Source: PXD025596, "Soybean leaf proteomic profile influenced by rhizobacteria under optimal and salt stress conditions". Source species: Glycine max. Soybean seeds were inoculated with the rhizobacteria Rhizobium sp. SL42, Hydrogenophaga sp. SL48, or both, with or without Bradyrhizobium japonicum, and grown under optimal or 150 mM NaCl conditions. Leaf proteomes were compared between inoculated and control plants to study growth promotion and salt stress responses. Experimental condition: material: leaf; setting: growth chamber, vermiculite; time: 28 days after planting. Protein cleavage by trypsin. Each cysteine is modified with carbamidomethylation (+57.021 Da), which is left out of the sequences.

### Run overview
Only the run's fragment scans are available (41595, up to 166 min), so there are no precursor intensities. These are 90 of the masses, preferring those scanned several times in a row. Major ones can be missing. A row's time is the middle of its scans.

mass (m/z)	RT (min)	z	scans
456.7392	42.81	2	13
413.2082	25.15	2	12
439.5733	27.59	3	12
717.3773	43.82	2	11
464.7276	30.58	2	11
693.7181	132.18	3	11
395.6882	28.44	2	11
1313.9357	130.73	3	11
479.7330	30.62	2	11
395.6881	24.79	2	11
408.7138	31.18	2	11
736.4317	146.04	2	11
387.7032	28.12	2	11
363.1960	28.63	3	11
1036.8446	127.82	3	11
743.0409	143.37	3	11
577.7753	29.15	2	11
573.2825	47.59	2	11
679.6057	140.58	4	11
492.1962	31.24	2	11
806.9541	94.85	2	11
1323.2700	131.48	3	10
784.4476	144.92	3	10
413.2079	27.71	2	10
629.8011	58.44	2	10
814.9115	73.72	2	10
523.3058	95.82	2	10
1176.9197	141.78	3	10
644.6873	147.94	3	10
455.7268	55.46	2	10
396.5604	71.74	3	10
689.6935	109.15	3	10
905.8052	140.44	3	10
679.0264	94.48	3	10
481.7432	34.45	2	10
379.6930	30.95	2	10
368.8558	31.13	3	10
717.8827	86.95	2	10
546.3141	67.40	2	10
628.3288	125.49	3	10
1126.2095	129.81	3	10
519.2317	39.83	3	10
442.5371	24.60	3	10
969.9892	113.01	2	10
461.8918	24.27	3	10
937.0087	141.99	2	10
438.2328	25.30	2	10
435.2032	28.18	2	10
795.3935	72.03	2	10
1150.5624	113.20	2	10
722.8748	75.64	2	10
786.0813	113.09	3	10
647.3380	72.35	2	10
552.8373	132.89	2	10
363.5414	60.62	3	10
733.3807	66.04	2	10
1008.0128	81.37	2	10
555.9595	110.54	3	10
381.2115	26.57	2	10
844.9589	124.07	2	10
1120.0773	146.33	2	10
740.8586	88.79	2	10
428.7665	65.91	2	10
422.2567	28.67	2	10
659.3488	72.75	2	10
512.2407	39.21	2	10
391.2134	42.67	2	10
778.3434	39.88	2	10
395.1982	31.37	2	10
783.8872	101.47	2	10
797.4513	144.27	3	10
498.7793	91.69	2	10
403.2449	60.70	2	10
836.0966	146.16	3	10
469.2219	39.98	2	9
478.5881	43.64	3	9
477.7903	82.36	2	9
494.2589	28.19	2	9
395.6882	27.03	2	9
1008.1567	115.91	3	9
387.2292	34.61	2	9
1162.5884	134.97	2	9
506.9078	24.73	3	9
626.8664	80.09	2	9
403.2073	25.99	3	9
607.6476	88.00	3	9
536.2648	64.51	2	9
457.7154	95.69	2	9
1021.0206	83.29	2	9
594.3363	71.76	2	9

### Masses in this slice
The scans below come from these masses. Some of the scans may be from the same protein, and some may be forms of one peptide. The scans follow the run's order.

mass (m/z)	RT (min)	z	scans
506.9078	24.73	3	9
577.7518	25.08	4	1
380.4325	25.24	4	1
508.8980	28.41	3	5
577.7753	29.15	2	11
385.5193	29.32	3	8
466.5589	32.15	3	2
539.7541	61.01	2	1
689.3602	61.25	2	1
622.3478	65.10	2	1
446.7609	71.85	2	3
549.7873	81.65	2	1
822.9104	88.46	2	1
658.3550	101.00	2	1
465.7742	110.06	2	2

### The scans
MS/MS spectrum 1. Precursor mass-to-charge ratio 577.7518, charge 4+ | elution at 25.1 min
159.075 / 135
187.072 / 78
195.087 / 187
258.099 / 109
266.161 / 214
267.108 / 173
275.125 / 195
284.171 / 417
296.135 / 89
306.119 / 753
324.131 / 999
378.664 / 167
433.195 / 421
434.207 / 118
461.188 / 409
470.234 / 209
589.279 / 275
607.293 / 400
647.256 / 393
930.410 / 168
Fragment matches: {"a2": 159.08, "b2": 187.07, "internal HG": 195.09, "y2-H2O": 266.16, "internal EH": 267.11, "internal HH": 275.13, "y2": 284.17, "a3": 296.14, "b3-H2O": 306.12, "b3": 324.13, "a4": 433.20, "b4": 461.19, "y4": 470.23, "y5-H2O": 589.28, "y5": 607.29, "b6": 647.26, "y8": 930.41}
Sequences that fit:
* GEHHGEHSSEYKGEHHGEHK (good, 90%)
Protein: Uncharacterized protein (LOC100137078, C6T1W3)

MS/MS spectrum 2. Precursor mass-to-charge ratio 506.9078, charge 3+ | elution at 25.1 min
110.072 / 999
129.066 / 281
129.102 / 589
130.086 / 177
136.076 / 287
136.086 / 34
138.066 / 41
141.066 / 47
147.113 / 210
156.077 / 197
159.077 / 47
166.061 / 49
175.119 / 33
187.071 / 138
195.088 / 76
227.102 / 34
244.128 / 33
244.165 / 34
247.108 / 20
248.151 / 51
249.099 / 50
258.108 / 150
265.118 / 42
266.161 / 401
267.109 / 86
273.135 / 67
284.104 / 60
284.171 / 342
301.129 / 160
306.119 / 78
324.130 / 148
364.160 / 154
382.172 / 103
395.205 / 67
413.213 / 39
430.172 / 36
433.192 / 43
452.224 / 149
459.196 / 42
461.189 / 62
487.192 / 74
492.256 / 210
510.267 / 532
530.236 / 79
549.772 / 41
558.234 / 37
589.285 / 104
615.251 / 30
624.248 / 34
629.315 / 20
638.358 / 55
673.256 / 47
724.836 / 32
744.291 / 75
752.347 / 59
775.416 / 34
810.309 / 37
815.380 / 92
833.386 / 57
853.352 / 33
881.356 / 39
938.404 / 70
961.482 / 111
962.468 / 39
Fragment matches: {"Imm-H": 110.07, "b2": 129.07, "y1-H2O": 129.10, "y1-NH3": 130.09, "Imm-Y": 136.08, "y1": 147.11, "internal GE-CO": 159.08, "internal GE": 187.07, "internal HG": 195.09, "internal PE": 227.10, "internal EH-H2O": 249.10, "b3": 258.11, "y2-H2O": 266.16, "internal EH": 267.11, "internal YH-CO": 273.14, "y2": 284.17, "internal YH": 301.13, "internal HGE-H2O": 306.12, "internal HGE": 324.13, "internal PEH": 364.16, "y3-H2O": 395.21, "y3": 413.21, "internal EYH": 430.17, "internal GEHK": 452.22, "internal HGEH": 461.19, "internal GEYH": 487.19, "y4-H2O": 492.26, "y4": 510.27, "a5": 530.24, "y9²⁺": 549.77, "b5": 558.23, "b6": 615.25, "y5": 638.36, "b7": 744.29, "y6": 775.42, "a8": 853.35, "b8": 881.36, "y8": 961.48}
Sequences that fit:
* AGEYHGEHKPEHK (firm, 99%)
Protein: Uncharacterized protein (LOC100137078, C6T1W3)

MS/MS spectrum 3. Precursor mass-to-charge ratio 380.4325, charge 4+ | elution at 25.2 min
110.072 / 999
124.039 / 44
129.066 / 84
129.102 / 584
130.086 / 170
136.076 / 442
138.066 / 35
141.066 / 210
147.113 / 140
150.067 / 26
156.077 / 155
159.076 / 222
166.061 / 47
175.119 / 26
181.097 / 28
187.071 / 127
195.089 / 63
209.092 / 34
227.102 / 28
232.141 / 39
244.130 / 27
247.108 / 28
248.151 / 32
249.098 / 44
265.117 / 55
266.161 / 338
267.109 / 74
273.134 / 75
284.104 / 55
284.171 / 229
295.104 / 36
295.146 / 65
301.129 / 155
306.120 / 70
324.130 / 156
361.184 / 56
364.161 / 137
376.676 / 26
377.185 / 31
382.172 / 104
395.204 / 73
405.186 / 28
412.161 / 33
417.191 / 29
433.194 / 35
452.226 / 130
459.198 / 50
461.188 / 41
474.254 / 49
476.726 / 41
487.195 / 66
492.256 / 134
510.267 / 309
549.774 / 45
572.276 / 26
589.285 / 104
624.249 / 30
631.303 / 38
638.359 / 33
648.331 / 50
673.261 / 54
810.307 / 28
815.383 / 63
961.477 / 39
The same neutral mass as scan 2, in a different charge state and at about the same time. Recurring here: scan 2's b2, y1, y2, y4, y5, y8 and y9²⁺.
Fragment matches: {"Imm-H": 110.07, "b2": 129.07, "y1-H2O": 129.10, "y1-NH3": 130.09, "Imm-Y": 136.08, "y1": 147.11, "internal GE-CO": 159.08, "internal GE": 187.07, "internal HG": 195.09, "internal PE-H2O": 209.09, "internal PE": 227.10, "internal EH-H2O": 249.10, "y2-H2O": 266.16, "internal EH": 267.11, "internal YH-CO": 273.13, "y2": 284.17, "internal YH": 301.13, "internal HGE-H2O": 306.12, "internal HGE": 324.13, "internal PEH": 364.16, "y3-H2O": 395.20, "internal GEHK": 452.23, "internal HGEH": 461.19, "internal GEYH": 487.20, "y4-H2O": 492.26, "y4": 510.27, "y9²⁺": 549.77, "y10²⁺": 631.30, "y5": 638.36, "y8": 961.48}
Sequences that fit:
* AGEYHGEHKPEHK (firm, 99%)
Protein: Uncharacterized protein (LOC100137078, C6T1W3)

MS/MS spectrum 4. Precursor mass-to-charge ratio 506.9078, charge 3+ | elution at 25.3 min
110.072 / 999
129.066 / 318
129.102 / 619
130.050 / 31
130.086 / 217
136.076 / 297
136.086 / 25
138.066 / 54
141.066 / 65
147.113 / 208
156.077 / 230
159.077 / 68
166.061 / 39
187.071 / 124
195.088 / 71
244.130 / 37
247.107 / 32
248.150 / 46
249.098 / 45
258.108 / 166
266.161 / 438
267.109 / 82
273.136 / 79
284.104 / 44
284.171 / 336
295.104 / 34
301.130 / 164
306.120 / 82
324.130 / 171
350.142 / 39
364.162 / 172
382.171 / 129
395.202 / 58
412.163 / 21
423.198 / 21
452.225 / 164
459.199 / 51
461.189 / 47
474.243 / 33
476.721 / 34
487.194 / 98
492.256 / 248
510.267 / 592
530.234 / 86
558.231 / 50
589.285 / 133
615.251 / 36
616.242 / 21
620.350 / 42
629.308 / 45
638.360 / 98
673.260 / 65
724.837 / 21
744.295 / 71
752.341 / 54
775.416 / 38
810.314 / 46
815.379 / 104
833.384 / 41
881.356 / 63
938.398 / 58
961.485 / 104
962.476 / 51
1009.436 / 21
The same precursor as scan 2 and at about the same time. Recurring here: that scan's b7, b8, y1, y2, y4, y5, y6 and y8.
Fragment matches: {"Imm-H": 110.07, "b2": 129.07, "y1-H2O": 129.10, "y1-NH3": 130.09, "Imm-Y": 136.08, "y1": 147.11, "internal GE-CO": 159.08, "internal GE": 187.07, "internal HG": 195.09, "internal EH-H2O": 249.10, "b3": 258.11, "y2-H2O": 266.16, "internal EH": 267.11, "internal YH-CO": 273.14, "y2": 284.17, "internal YH": 301.13, "internal HGE-H2O": 306.12, "internal HGE": 324.13, "internal PEH": 364.16, "y3-H2O": 395.20, "internal GEHK": 452.23, "internal HGEH": 461.19, "internal GEYH": 487.19, "y4-H2O": 492.26, "y4": 510.27, "a5": 530.23, "b5": 558.23, "b6": 615.25, "y5-H2O": 620.35, "y5": 638.36, "b7": 744.30, "y6": 775.42, "b8": 881.36, "y8": 961.49}
Sequences that fit:
* AGEYHGEHKPEHK (firm, 99%)
Protein: Uncharacterized protein (LOC100137078, C6T1W3)

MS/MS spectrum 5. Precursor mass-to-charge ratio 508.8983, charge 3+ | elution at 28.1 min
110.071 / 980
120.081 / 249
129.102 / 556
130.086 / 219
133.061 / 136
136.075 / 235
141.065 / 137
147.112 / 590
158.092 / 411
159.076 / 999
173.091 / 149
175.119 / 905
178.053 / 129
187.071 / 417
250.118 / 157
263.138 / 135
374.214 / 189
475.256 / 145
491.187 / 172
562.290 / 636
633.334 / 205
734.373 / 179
Fragment matches: {"Imm-H": 110.07, "y1-NH3": 158.09, "a2": 159.08, "internal TA": 173.09, "y1": 175.12, "b2": 187.07, "y4": 374.21, "y5": 475.26, "y6": 562.29, "y7": 633.33, "y8": 734.37}
Sequences that fit:
* DADGHGTHTASTAAGR (good, 90%)
Protein: Subtilisin-like protease (LOC100817537, I1LPR5)

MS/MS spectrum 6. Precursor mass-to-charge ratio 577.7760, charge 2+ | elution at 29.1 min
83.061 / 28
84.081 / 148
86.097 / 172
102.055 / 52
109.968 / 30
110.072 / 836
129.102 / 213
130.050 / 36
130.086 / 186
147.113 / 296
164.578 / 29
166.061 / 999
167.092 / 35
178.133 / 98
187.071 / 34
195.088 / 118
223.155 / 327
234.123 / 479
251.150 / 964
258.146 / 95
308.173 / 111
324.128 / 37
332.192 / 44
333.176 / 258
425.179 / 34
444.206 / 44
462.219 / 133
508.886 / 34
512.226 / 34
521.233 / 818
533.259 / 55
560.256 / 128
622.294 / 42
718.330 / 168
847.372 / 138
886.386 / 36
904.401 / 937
Fragment matches: {"Imm-K-NH3": 84.08, "Imm-L/I": 86.10, "Imm-E": 102.06, "Imm-H": 110.07, "y1-H2O": 129.10, "y1-NH3": 130.09, "y1": 147.11, "internal HG-CO": 167.09, "internal GE": 187.07, "internal HG": 195.09, "a2": 223.16, "b2": 251.15, "y2-H2O": 258.15, "b3": 308.17, "internal HGE": 324.13, "y3": 333.18, "y4-H2O": 444.21, "y4": 462.22, "y11-H2O²⁺": 512.23, "y11²⁺": 521.23, "y5": 533.26, "b7": 622.29, "y8": 718.33, "y9": 847.37, "y10-H2O": 886.39, "y10": 904.40}
Sequences that fit:
* IHGEGGAAEGEK (firm, 99%)
Protein: Uncharacterized protein (LOC100137078, C6T1W3)

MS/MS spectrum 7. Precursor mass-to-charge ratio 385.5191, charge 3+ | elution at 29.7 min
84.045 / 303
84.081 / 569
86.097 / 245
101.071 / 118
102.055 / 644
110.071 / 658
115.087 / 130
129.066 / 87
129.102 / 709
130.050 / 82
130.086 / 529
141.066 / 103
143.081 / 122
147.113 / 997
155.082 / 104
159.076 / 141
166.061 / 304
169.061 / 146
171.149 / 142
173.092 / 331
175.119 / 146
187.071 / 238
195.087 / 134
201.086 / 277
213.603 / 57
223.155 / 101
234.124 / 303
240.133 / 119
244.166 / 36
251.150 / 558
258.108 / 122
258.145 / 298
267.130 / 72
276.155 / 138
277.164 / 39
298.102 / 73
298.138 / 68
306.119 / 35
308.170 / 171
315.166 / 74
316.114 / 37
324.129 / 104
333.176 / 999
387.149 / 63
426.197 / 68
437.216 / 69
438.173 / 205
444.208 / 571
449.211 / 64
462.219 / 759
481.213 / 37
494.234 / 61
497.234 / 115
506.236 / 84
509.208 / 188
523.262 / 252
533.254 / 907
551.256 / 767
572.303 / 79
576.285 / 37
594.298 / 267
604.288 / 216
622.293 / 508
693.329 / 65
Same neutral mass as scan 6, at another charge. The peaks in common include scan 6's b2, b3, b7, y1, y3, y4 and y5.
Fragment matches: {"Imm-E-H2O": 84.05, "Imm-K-NH3": 84.08, "Imm-L/I": 86.10, "internal GA-CO": 101.07, "Imm-E": 102.06, "Imm-H": 110.07, "internal AA-CO": 115.09, "internal GA": 129.07, "y1-H2O": 129.10, "y1-NH3": 130.09, "internal AA": 143.08, "y1": 147.11, "internal GE-CO": 159.08, "internal GE-H2O": 169.06, "internal AE-CO": 173.09, "internal GE": 187.07, "internal HG": 195.09, "internal AE": 201.09, "a2": 223.16, "b2": 251.15, "internal AEG": 258.11, "y2-H2O": 258.15, "y5²⁺": 267.13, "y2": 276.16, "internal EGE-H2O": 298.10, "internal HGE-H2O": 306.12, "b3": 308.17, "y3-H2O": 315.17, "internal EGE": 316.11, "internal HGE": 324.13, "y3": 333.18, "internal AEGE": 387.15, "b4": 437.22, "y4-H2O": 444.21, "y4": 462.22, "b5": 494.23, "a6": 523.26, "y5": 533.25, "b6": 551.26, "a7": 594.30, "y6": 604.29, "b7": 622.29, "b8": 693.33}
Sequences that fit:
* IHGEGGAAEGEK (firm, 99%)
Protein: Uncharacterized protein (LOC100137078, C6T1W3)

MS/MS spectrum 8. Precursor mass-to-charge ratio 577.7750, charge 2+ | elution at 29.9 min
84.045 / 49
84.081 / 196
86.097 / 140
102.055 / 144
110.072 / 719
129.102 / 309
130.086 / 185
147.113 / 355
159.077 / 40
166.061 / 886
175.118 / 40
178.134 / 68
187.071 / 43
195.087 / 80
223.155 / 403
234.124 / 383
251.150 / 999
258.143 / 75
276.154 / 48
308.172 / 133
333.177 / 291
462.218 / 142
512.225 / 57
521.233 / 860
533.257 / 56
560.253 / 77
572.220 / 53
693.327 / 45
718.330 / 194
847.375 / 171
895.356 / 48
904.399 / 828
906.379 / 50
Same neutral mass as scan 7, at another charge and at about the same time. Shared peaks include scan 7's b2, b3, b8, y1, y2, y3, y4 and y5.
Fragment matches: {"Imm-E-H2O": 84.05, "Imm-K-NH3": 84.08, "Imm-L/I": 86.10, "Imm-E": 102.06, "Imm-H": 110.07, "y1-H2O": 129.10, "y1-NH3": 130.09, "y1": 147.11, "internal GE-CO": 159.08, "internal GE": 187.07, "internal HG": 195.09, "a2": 223.16, "b2": 251.15, "y2-H2O": 258.14, "y2": 276.15, "b3": 308.17, "y3": 333.18, "y4": 462.22, "y11-H2O²⁺": 512.23, "y11²⁺": 521.23, "y5": 533.26, "b8": 693.33, "y8": 718.33, "y9": 847.38, "y10": 904.40}
Sequences that fit:
* IHGEGGAAEGEK (firm, 99%)
Protein: Uncharacterized protein (LOC100137078, C6T1W3)

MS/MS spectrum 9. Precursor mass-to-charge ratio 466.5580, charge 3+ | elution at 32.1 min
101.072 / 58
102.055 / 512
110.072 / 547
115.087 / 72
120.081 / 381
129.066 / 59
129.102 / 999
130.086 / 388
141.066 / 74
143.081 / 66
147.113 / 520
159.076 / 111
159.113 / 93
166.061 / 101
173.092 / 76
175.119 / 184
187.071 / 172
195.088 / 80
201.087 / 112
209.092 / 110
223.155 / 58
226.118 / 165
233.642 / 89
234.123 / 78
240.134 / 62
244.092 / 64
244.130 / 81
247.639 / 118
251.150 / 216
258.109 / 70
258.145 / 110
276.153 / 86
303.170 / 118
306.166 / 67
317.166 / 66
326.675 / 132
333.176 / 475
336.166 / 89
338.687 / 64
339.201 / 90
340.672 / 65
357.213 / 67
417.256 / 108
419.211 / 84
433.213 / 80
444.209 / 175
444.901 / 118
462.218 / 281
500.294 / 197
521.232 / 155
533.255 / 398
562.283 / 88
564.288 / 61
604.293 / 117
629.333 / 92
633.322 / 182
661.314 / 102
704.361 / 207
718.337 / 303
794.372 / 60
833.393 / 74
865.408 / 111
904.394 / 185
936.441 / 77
Relative to scan 6, the neutral mass is about 243.11 Da heavier. The peaks in common include that scan's y1, y3, y4, y5, y8, y10 and y11²⁺. Moved by the same mass: scan 6's b7 to 865.41 (b9 here).
Fragment matches: {"internal GA-CO": 101.07, "Imm-E": 102.06, "Imm-H": 110.07, "internal AA-CO": 115.09, "internal GA": 129.07, "y1-H2O": 129.10, "y1-NH3": 130.09, "internal AA": 143.08, "y1": 147.11, "internal GE-CO": 159.08, "internal AE-CO": 173.09, "internal GE": 187.07, "internal HG": 195.09, "internal AE": 201.09, "internal IH-CO": 223.16, "b2-H2O": 226.12, "internal GEG": 244.09, "b2": 244.13, "b4²⁺": 247.64, "internal IH": 251.15, "internal AEG": 258.11, "y2-H2O": 258.15, "y2": 276.15, "y3": 333.18, "b3-H2O": 339.20, "b6²⁺": 340.67, "b3": 357.21, "b9²⁺": 433.21, "y4-H2O": 444.21, "y4": 462.22, "y11²⁺": 521.23, "y5": 533.26, "y6": 604.29, "y7": 661.31, "y8": 718.34, "b8": 794.37, "b9": 865.41, "y10": 904.39, "b10": 936.44}
Sequences that fit:
* DKIHGEGGAAEGEK (firm, 99%)
Protein: Uncharacterized protein (LOC100137078, C6T1W3)

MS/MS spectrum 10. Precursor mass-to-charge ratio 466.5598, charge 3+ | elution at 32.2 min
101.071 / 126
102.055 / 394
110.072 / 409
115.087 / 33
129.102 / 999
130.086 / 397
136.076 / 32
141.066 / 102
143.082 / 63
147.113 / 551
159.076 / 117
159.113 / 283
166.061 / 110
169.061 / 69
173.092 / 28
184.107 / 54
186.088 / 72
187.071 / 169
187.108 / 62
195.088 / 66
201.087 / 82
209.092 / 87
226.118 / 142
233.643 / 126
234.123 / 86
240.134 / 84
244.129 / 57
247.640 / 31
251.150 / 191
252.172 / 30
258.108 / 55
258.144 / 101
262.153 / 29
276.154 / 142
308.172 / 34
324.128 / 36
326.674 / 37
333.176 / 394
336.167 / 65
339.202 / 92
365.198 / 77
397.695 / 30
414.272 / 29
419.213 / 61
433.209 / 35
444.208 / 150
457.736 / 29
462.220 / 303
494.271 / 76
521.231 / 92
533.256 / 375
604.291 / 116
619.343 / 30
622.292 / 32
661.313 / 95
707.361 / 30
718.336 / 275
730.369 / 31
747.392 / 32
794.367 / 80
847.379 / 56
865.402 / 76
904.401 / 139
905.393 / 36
Same precursor as scan 9 and at about the same time. Recurring here: that scan's y3, y4, y5, y6, y7, y8, y10 and y11²⁺.
Fragment matches: {"Imm-E": 102.06, "Imm-H": 110.07, "internal AA-CO": 115.09, "y1-H2O": 129.10, "y1-NH3": 130.09, "internal AA": 143.08, "y1": 147.11, "internal GE-CO": 159.08, "internal GE-H2O": 169.06, "internal AE-CO": 173.09, "internal GGA": 186.09, "internal GE": 187.07, "internal HG": 195.09, "internal AE": 201.09, "b2-H2O": 226.12, "b2": 244.13, "b4²⁺": 247.64, "internal IH": 251.15, "internal AEG": 258.11, "y2-H2O": 258.14, "y2": 276.15, "internal IHG": 308.17, "internal HGE": 324.13, "y3": 333.18, "b3-H2O": 339.20, "b8²⁺": 397.70, "b9²⁺": 433.21, "y4-H2O": 444.21, "y4": 462.22, "b4": 494.27, "y11²⁺": 521.23, "y5": 533.26, "y6": 604.29, "y7": 661.31, "y8": 718.34, "y9": 847.38, "y10": 904.40}
Sequences that fit:
* DKIHGEGGAAEGEK (firm, 99%)
Protein: Uncharacterized protein (LOC100137078, C6T1W3)

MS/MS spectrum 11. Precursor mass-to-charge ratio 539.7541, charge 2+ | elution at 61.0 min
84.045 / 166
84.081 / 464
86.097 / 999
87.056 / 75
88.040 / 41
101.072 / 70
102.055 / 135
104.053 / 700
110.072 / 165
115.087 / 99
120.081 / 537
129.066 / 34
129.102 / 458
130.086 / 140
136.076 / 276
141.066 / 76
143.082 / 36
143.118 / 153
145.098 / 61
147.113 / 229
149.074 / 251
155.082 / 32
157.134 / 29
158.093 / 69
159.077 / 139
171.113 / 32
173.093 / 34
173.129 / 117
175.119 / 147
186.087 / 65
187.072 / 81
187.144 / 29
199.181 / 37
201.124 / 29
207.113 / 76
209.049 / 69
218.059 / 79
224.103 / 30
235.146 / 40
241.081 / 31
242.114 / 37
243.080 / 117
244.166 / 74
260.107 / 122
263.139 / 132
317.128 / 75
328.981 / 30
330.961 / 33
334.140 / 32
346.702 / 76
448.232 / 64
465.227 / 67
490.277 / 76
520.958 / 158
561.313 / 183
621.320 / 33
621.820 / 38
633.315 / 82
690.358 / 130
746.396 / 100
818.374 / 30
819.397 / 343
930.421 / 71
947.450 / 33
Fragment matches: {"Imm-E-H2O": 84.05, "Imm-Q": 101.07, "Imm-E": 102.06, "Imm-M": 104.05, "Imm-F": 120.08, "b2-NH3": 243.08, "b2": 260.11, "y2": 263.14, "y8-H2O²⁺": 465.23, "y4": 490.28, "y5": 561.31, "y6": 690.36, "y7": 819.40, "y8-NH3": 930.42, "y8": 947.45}
Sequences that fit:
* MQEEAARPF (firm, 99%)
Protein: Inactive shikimate kinase like 1, chloroplastic (LOC100526928, I1JD64)

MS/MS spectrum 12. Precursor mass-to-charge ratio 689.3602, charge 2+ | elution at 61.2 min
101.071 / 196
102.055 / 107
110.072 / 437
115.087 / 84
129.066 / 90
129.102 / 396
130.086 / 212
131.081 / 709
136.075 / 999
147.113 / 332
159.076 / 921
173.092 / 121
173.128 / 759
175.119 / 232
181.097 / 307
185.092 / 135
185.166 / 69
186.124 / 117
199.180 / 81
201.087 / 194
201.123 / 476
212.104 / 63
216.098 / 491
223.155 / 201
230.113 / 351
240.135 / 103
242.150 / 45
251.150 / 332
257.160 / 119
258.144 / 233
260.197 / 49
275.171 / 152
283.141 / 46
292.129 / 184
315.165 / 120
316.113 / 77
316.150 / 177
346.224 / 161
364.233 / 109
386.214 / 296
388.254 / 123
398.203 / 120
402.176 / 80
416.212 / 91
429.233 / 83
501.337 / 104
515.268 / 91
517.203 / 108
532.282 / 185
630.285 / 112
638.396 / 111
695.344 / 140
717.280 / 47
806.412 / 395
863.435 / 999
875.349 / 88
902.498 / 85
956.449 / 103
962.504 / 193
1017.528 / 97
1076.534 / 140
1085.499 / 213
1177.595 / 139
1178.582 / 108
Fragment matches: {"Imm-Y": 136.08, "a2": 173.13, "y1": 175.12, "b2": 201.12, "internal PAN": 283.14, "internal VTN": 315.17, "b4-H2O": 398.20, "b4": 416.21, "y7": 806.41, "y8": 863.44, "y9": 962.50, "y11": 1177.60}
Sequences that fit:
* TVTNVGPANSVYR (firm, 99%)
Protein: Subtilisin-like protease (LOC100817537, I1LPR5)
Likely interfering peptide: SAAEDTYHIIQK (2+), giving y1 147.11, b2 159.08, b3 230.11, y2 275.17, y3 388.25, y4 501.34, y5 638.40, b8 875.35, y8 1017.53

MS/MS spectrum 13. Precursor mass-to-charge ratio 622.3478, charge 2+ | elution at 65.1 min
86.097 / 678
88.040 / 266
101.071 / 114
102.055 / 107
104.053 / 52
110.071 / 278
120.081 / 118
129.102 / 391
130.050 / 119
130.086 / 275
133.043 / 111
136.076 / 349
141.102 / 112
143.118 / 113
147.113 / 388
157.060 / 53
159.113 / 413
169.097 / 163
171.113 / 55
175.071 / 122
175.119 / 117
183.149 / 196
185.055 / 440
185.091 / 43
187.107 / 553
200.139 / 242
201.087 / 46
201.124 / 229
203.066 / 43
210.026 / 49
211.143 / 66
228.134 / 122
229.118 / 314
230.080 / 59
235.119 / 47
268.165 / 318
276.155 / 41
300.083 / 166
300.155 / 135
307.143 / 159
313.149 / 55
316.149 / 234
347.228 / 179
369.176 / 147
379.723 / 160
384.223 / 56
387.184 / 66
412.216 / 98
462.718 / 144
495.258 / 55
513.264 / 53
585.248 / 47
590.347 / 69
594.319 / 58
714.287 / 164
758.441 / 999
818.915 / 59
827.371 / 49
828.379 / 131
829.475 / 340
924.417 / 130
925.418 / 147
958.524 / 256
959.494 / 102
Fragment matches: {"Imm-E": 102.06, "y1-H2O": 129.10, "y1-NH3": 130.09, "y1": 147.11, "a2": 159.11, "b2-H2O": 169.10, "b2": 187.11, "b3-H2O": 268.17, "internal VEA": 300.16, "internal PASG": 313.15, "internal SVE": 316.15, "y3": 347.23, "internal EAPA": 369.18, "y8²⁺": 379.72, "internal SVEA": 387.18, "internal PASGV": 412.22, "internal PASGVT": 513.26, "y6": 590.35, "y8": 758.44, "y9": 829.48, "y10": 958.52}
Sequences that fit:
* VSVEAPASGVTVK (firm, 99%)
Protein: a variant or close relative of Subtilisin-like protease (LOC100817537, I1LPR5)

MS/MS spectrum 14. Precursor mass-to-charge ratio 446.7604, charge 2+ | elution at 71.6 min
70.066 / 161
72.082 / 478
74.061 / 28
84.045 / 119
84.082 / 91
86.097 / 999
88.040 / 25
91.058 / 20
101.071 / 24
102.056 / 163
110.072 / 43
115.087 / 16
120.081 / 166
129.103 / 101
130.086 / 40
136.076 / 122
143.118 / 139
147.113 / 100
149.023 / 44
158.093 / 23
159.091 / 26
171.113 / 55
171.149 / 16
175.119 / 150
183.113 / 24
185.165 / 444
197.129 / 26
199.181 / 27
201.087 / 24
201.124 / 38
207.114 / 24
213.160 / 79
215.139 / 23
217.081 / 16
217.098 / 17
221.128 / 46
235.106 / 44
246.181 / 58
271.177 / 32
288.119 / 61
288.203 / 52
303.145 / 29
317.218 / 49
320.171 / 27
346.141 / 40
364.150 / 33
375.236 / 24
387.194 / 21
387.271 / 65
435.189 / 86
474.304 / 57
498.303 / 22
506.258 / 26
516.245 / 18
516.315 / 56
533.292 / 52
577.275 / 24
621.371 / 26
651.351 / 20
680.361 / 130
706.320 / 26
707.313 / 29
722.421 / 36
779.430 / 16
Fragment matches: {"Imm-V": 72.08, "Imm-E-H2O": 84.05, "Imm-K-NH3": 84.08, "Imm-L/I": 86.10, "Imm-E": 102.06, "Imm-F": 120.08, "y1-H2O": 129.10, "y1-NH3": 130.09, "internal AV-CO": 143.12, "y1": 147.11, "internal AV": 171.11, "a2": 185.17, "internal EA": 201.09, "internal FS-CO": 207.11, "b2": 213.16, "internal SE": 217.08, "internal FS-H2O": 217.10, "internal FS": 235.11, "y2": 246.18, "internal SEA": 288.12, "y3": 317.22, "internal FSE-H2O": 346.14, "internal FSE": 364.15, "internal FSEA": 435.19, "y5": 533.29, "y6": 680.36, "y7": 779.43}
Sequences that fit:
* LVFSEAVK (firm, 99%)
Protein: Subtilisin-like protease (LOC100817537, I1LPR5)
Likely interfering peptide: YRQEELEVLR (3+), giving y1 175.12, y2 288.20, b2 320.17, y3 387.27, y4 516.32, b4 577.28, b5 706.32

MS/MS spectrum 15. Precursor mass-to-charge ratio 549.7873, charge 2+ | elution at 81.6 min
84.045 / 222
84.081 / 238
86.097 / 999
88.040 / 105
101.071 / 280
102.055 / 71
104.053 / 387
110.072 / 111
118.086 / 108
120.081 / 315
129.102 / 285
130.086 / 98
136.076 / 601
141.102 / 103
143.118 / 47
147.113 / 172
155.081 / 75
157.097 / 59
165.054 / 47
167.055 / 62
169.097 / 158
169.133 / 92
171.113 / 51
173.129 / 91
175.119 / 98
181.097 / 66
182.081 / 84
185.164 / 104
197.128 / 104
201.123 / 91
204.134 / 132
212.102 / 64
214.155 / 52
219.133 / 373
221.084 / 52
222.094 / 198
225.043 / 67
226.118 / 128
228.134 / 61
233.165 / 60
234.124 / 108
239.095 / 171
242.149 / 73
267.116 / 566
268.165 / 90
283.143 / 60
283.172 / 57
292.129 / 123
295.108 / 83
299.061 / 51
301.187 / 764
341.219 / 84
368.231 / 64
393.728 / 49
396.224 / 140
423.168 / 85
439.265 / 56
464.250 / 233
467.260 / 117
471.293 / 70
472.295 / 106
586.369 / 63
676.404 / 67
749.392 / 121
Fragment matches: {"Imm-Q-NH3": 84.05, "Imm-K-NH3": 84.08, "Imm-L/I": 86.10, "Imm-Q": 101.07, "Imm-M": 104.05, "y1-H2O": 129.10, "y1-NH3": 130.09, "Imm-Y": 136.08, "y1": 147.11, "internal PG": 155.08, "y2": 204.13, "internal QL-CO": 214.16, "internal QL": 242.15, "a2": 267.12, "internal YQ": 292.13, "b2": 295.11, "y3": 301.19, "internal QLV": 341.22, "b3": 423.17, "y4": 464.25, "y6": 676.40}
Sequences that fit:
* MYQLVYPGK (firm, 99%)
Protein: Subtilisin-like protease (LOC100817537, I1LPR5)

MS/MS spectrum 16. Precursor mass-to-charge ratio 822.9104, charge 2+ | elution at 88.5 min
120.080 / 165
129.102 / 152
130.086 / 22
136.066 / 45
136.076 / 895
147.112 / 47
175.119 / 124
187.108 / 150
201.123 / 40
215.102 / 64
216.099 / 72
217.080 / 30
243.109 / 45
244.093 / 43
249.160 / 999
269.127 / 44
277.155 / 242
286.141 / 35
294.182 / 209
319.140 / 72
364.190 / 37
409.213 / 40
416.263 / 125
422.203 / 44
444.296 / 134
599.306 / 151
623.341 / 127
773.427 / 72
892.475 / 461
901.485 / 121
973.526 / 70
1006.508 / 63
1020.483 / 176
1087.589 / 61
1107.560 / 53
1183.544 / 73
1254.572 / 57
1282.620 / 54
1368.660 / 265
Fragment matches: {"Imm-F": 120.08, "y1-H2O": 129.10, "y1-NH3": 130.09, "Imm-Y": 136.08, "y1": 147.11, "internal IS": 201.12, "internal TN": 216.10, "a2": 249.16, "b2": 277.16, "y2": 294.18, "b3": 364.19, "y3": 409.21, "internal PTATLD": 599.31, "y5": 623.34, "y8": 892.48, "y9": 1006.51, "y10": 1107.56, "y13": 1368.66}
Sequences that fit:
* YISSSTNPTATLDFK (firm, 99%)
Protein: Subtilisin-like protease (LOC100817537, I1LPR5)

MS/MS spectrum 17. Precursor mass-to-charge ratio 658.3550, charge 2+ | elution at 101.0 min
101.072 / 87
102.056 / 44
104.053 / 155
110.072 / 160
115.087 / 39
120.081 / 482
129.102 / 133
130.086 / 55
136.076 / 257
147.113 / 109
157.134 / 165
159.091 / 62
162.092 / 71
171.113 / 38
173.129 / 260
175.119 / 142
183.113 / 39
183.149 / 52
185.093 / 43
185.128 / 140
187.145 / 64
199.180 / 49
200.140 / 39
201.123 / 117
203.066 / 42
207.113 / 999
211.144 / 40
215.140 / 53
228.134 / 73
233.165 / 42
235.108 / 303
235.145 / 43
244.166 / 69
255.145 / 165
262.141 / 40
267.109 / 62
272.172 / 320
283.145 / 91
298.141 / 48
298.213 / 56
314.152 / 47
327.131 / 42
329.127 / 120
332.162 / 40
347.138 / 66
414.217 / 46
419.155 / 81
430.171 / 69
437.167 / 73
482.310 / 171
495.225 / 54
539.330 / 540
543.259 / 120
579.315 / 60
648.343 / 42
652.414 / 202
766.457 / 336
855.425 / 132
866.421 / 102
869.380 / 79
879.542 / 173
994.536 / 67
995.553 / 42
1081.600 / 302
Fragment matches: {"Imm-F": 120.08, "internal LG": 171.11, "y1": 175.12, "internal PI-CO": 183.15, "internal LN-CO": 200.14, "internal SD": 203.07, "a2": 207.11, "internal PI": 211.14, "internal LN": 228.13, "b2": 235.11, "y2-NH3": 255.15, "y2": 272.17, "b4-H2O": 419.16, "b4": 437.17, "y4": 482.31, "y5": 539.33, "y6": 652.41, "y7": 766.46, "y8": 879.54, "y10": 1081.60}
Sequences that fit:
* SFSDLNLGPIPR (firm, 99%)
Protein: Subtilisin-like protease (LOC100817537, I1LPR5)

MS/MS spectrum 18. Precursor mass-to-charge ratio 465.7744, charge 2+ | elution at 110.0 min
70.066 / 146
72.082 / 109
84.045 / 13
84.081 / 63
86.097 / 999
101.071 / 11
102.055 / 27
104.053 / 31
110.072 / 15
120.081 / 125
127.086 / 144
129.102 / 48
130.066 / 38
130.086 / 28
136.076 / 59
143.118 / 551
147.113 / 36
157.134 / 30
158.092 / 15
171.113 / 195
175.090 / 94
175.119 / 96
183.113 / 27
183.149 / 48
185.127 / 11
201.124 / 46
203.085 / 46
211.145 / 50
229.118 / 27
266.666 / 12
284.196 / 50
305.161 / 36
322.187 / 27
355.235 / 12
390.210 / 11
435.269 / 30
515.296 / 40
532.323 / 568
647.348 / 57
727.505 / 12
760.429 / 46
Fragment matches: {"Imm-P": 70.07, "Imm-L/I": 86.10, "Imm-F": 120.08, "a2": 143.12, "y1-NH3": 158.09, "b2": 171.11, "y1": 175.12, "internal PL-CO": 183.15, "internal LD-CO": 201.12, "internal PL": 211.15, "internal LD": 229.12, "y4²⁺": 266.67, "b3": 284.20, "y2-NH3": 305.16, "y2": 322.19, "y3": 435.27, "y4-NH3": 515.30, "y4": 532.32, "y5": 647.35, "y6": 760.43}
Sequences that fit:
* GLLDPLFR (firm, 99%)
Protein: Metallo-beta-lactamase domain-containing protein (LOC100798986, I1JDV8)

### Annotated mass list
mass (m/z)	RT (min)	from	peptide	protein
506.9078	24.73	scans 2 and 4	AGEYHGEHKPEHK	Uncharacterized protein (C6T1W3)
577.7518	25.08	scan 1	GEHHGEHSSEYKGEHHGEHK	Uncharacterized protein (C6T1W3)
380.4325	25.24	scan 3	AGEYHGEHKPEHK	Uncharacterized protein (C6T1W3)
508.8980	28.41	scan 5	DADGHGTHTASTAAGR	Subtilisin-like protease (I1LPR5)
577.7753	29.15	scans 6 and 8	IHGEGGAAEGEK	Uncharacterized protein (C6T1W3)
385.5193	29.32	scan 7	IHGEGGAAEGEK	Uncharacterized protein (C6T1W3)
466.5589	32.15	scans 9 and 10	DKIHGEGGAAEGEK	Uncharacterized protein (C6T1W3)
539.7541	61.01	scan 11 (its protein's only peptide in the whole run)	MQEEAARPF	Inactive shikimate kinase like 1, chloroplastic (I1JD64) (rests on one peptide)
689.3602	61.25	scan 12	TVTNVGPANSVYR	Subtilisin-like protease (I1LPR5)
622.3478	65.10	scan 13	VSVEAPASGVTVK	a variant or close relative of Subtilisin-like protease (I1LPR5)
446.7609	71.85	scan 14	LVFSEAVK	Subtilisin-like protease (I1LPR5)
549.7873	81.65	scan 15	MYQLVYPGK	Subtilisin-like protease (I1LPR5)
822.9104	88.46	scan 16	YISSSTNPTATLDFK	Subtilisin-like protease (I1LPR5)
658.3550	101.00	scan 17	SFSDLNLGPIPR	Subtilisin-like protease (I1LPR5)
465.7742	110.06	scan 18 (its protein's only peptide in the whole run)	GLLDPLFR	Metallo-beta-lactamase domain-containing protein (I1JDV8) (rests on one peptide)

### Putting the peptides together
- Scans 1, 2, 3, 4, 6, 7, 8, 9 and 10: 4 peptides of Uncharacterized protein (LOC100137078, C6T1W3). These scans cover residues 34-66 and 75-88 of its 113 residues.
- Scans 5, 12, 13, 14, 15, 16 and 17: 7 peptides of Subtilisin-like protease (LOC100817537, I1LPR5) or of its close relatives.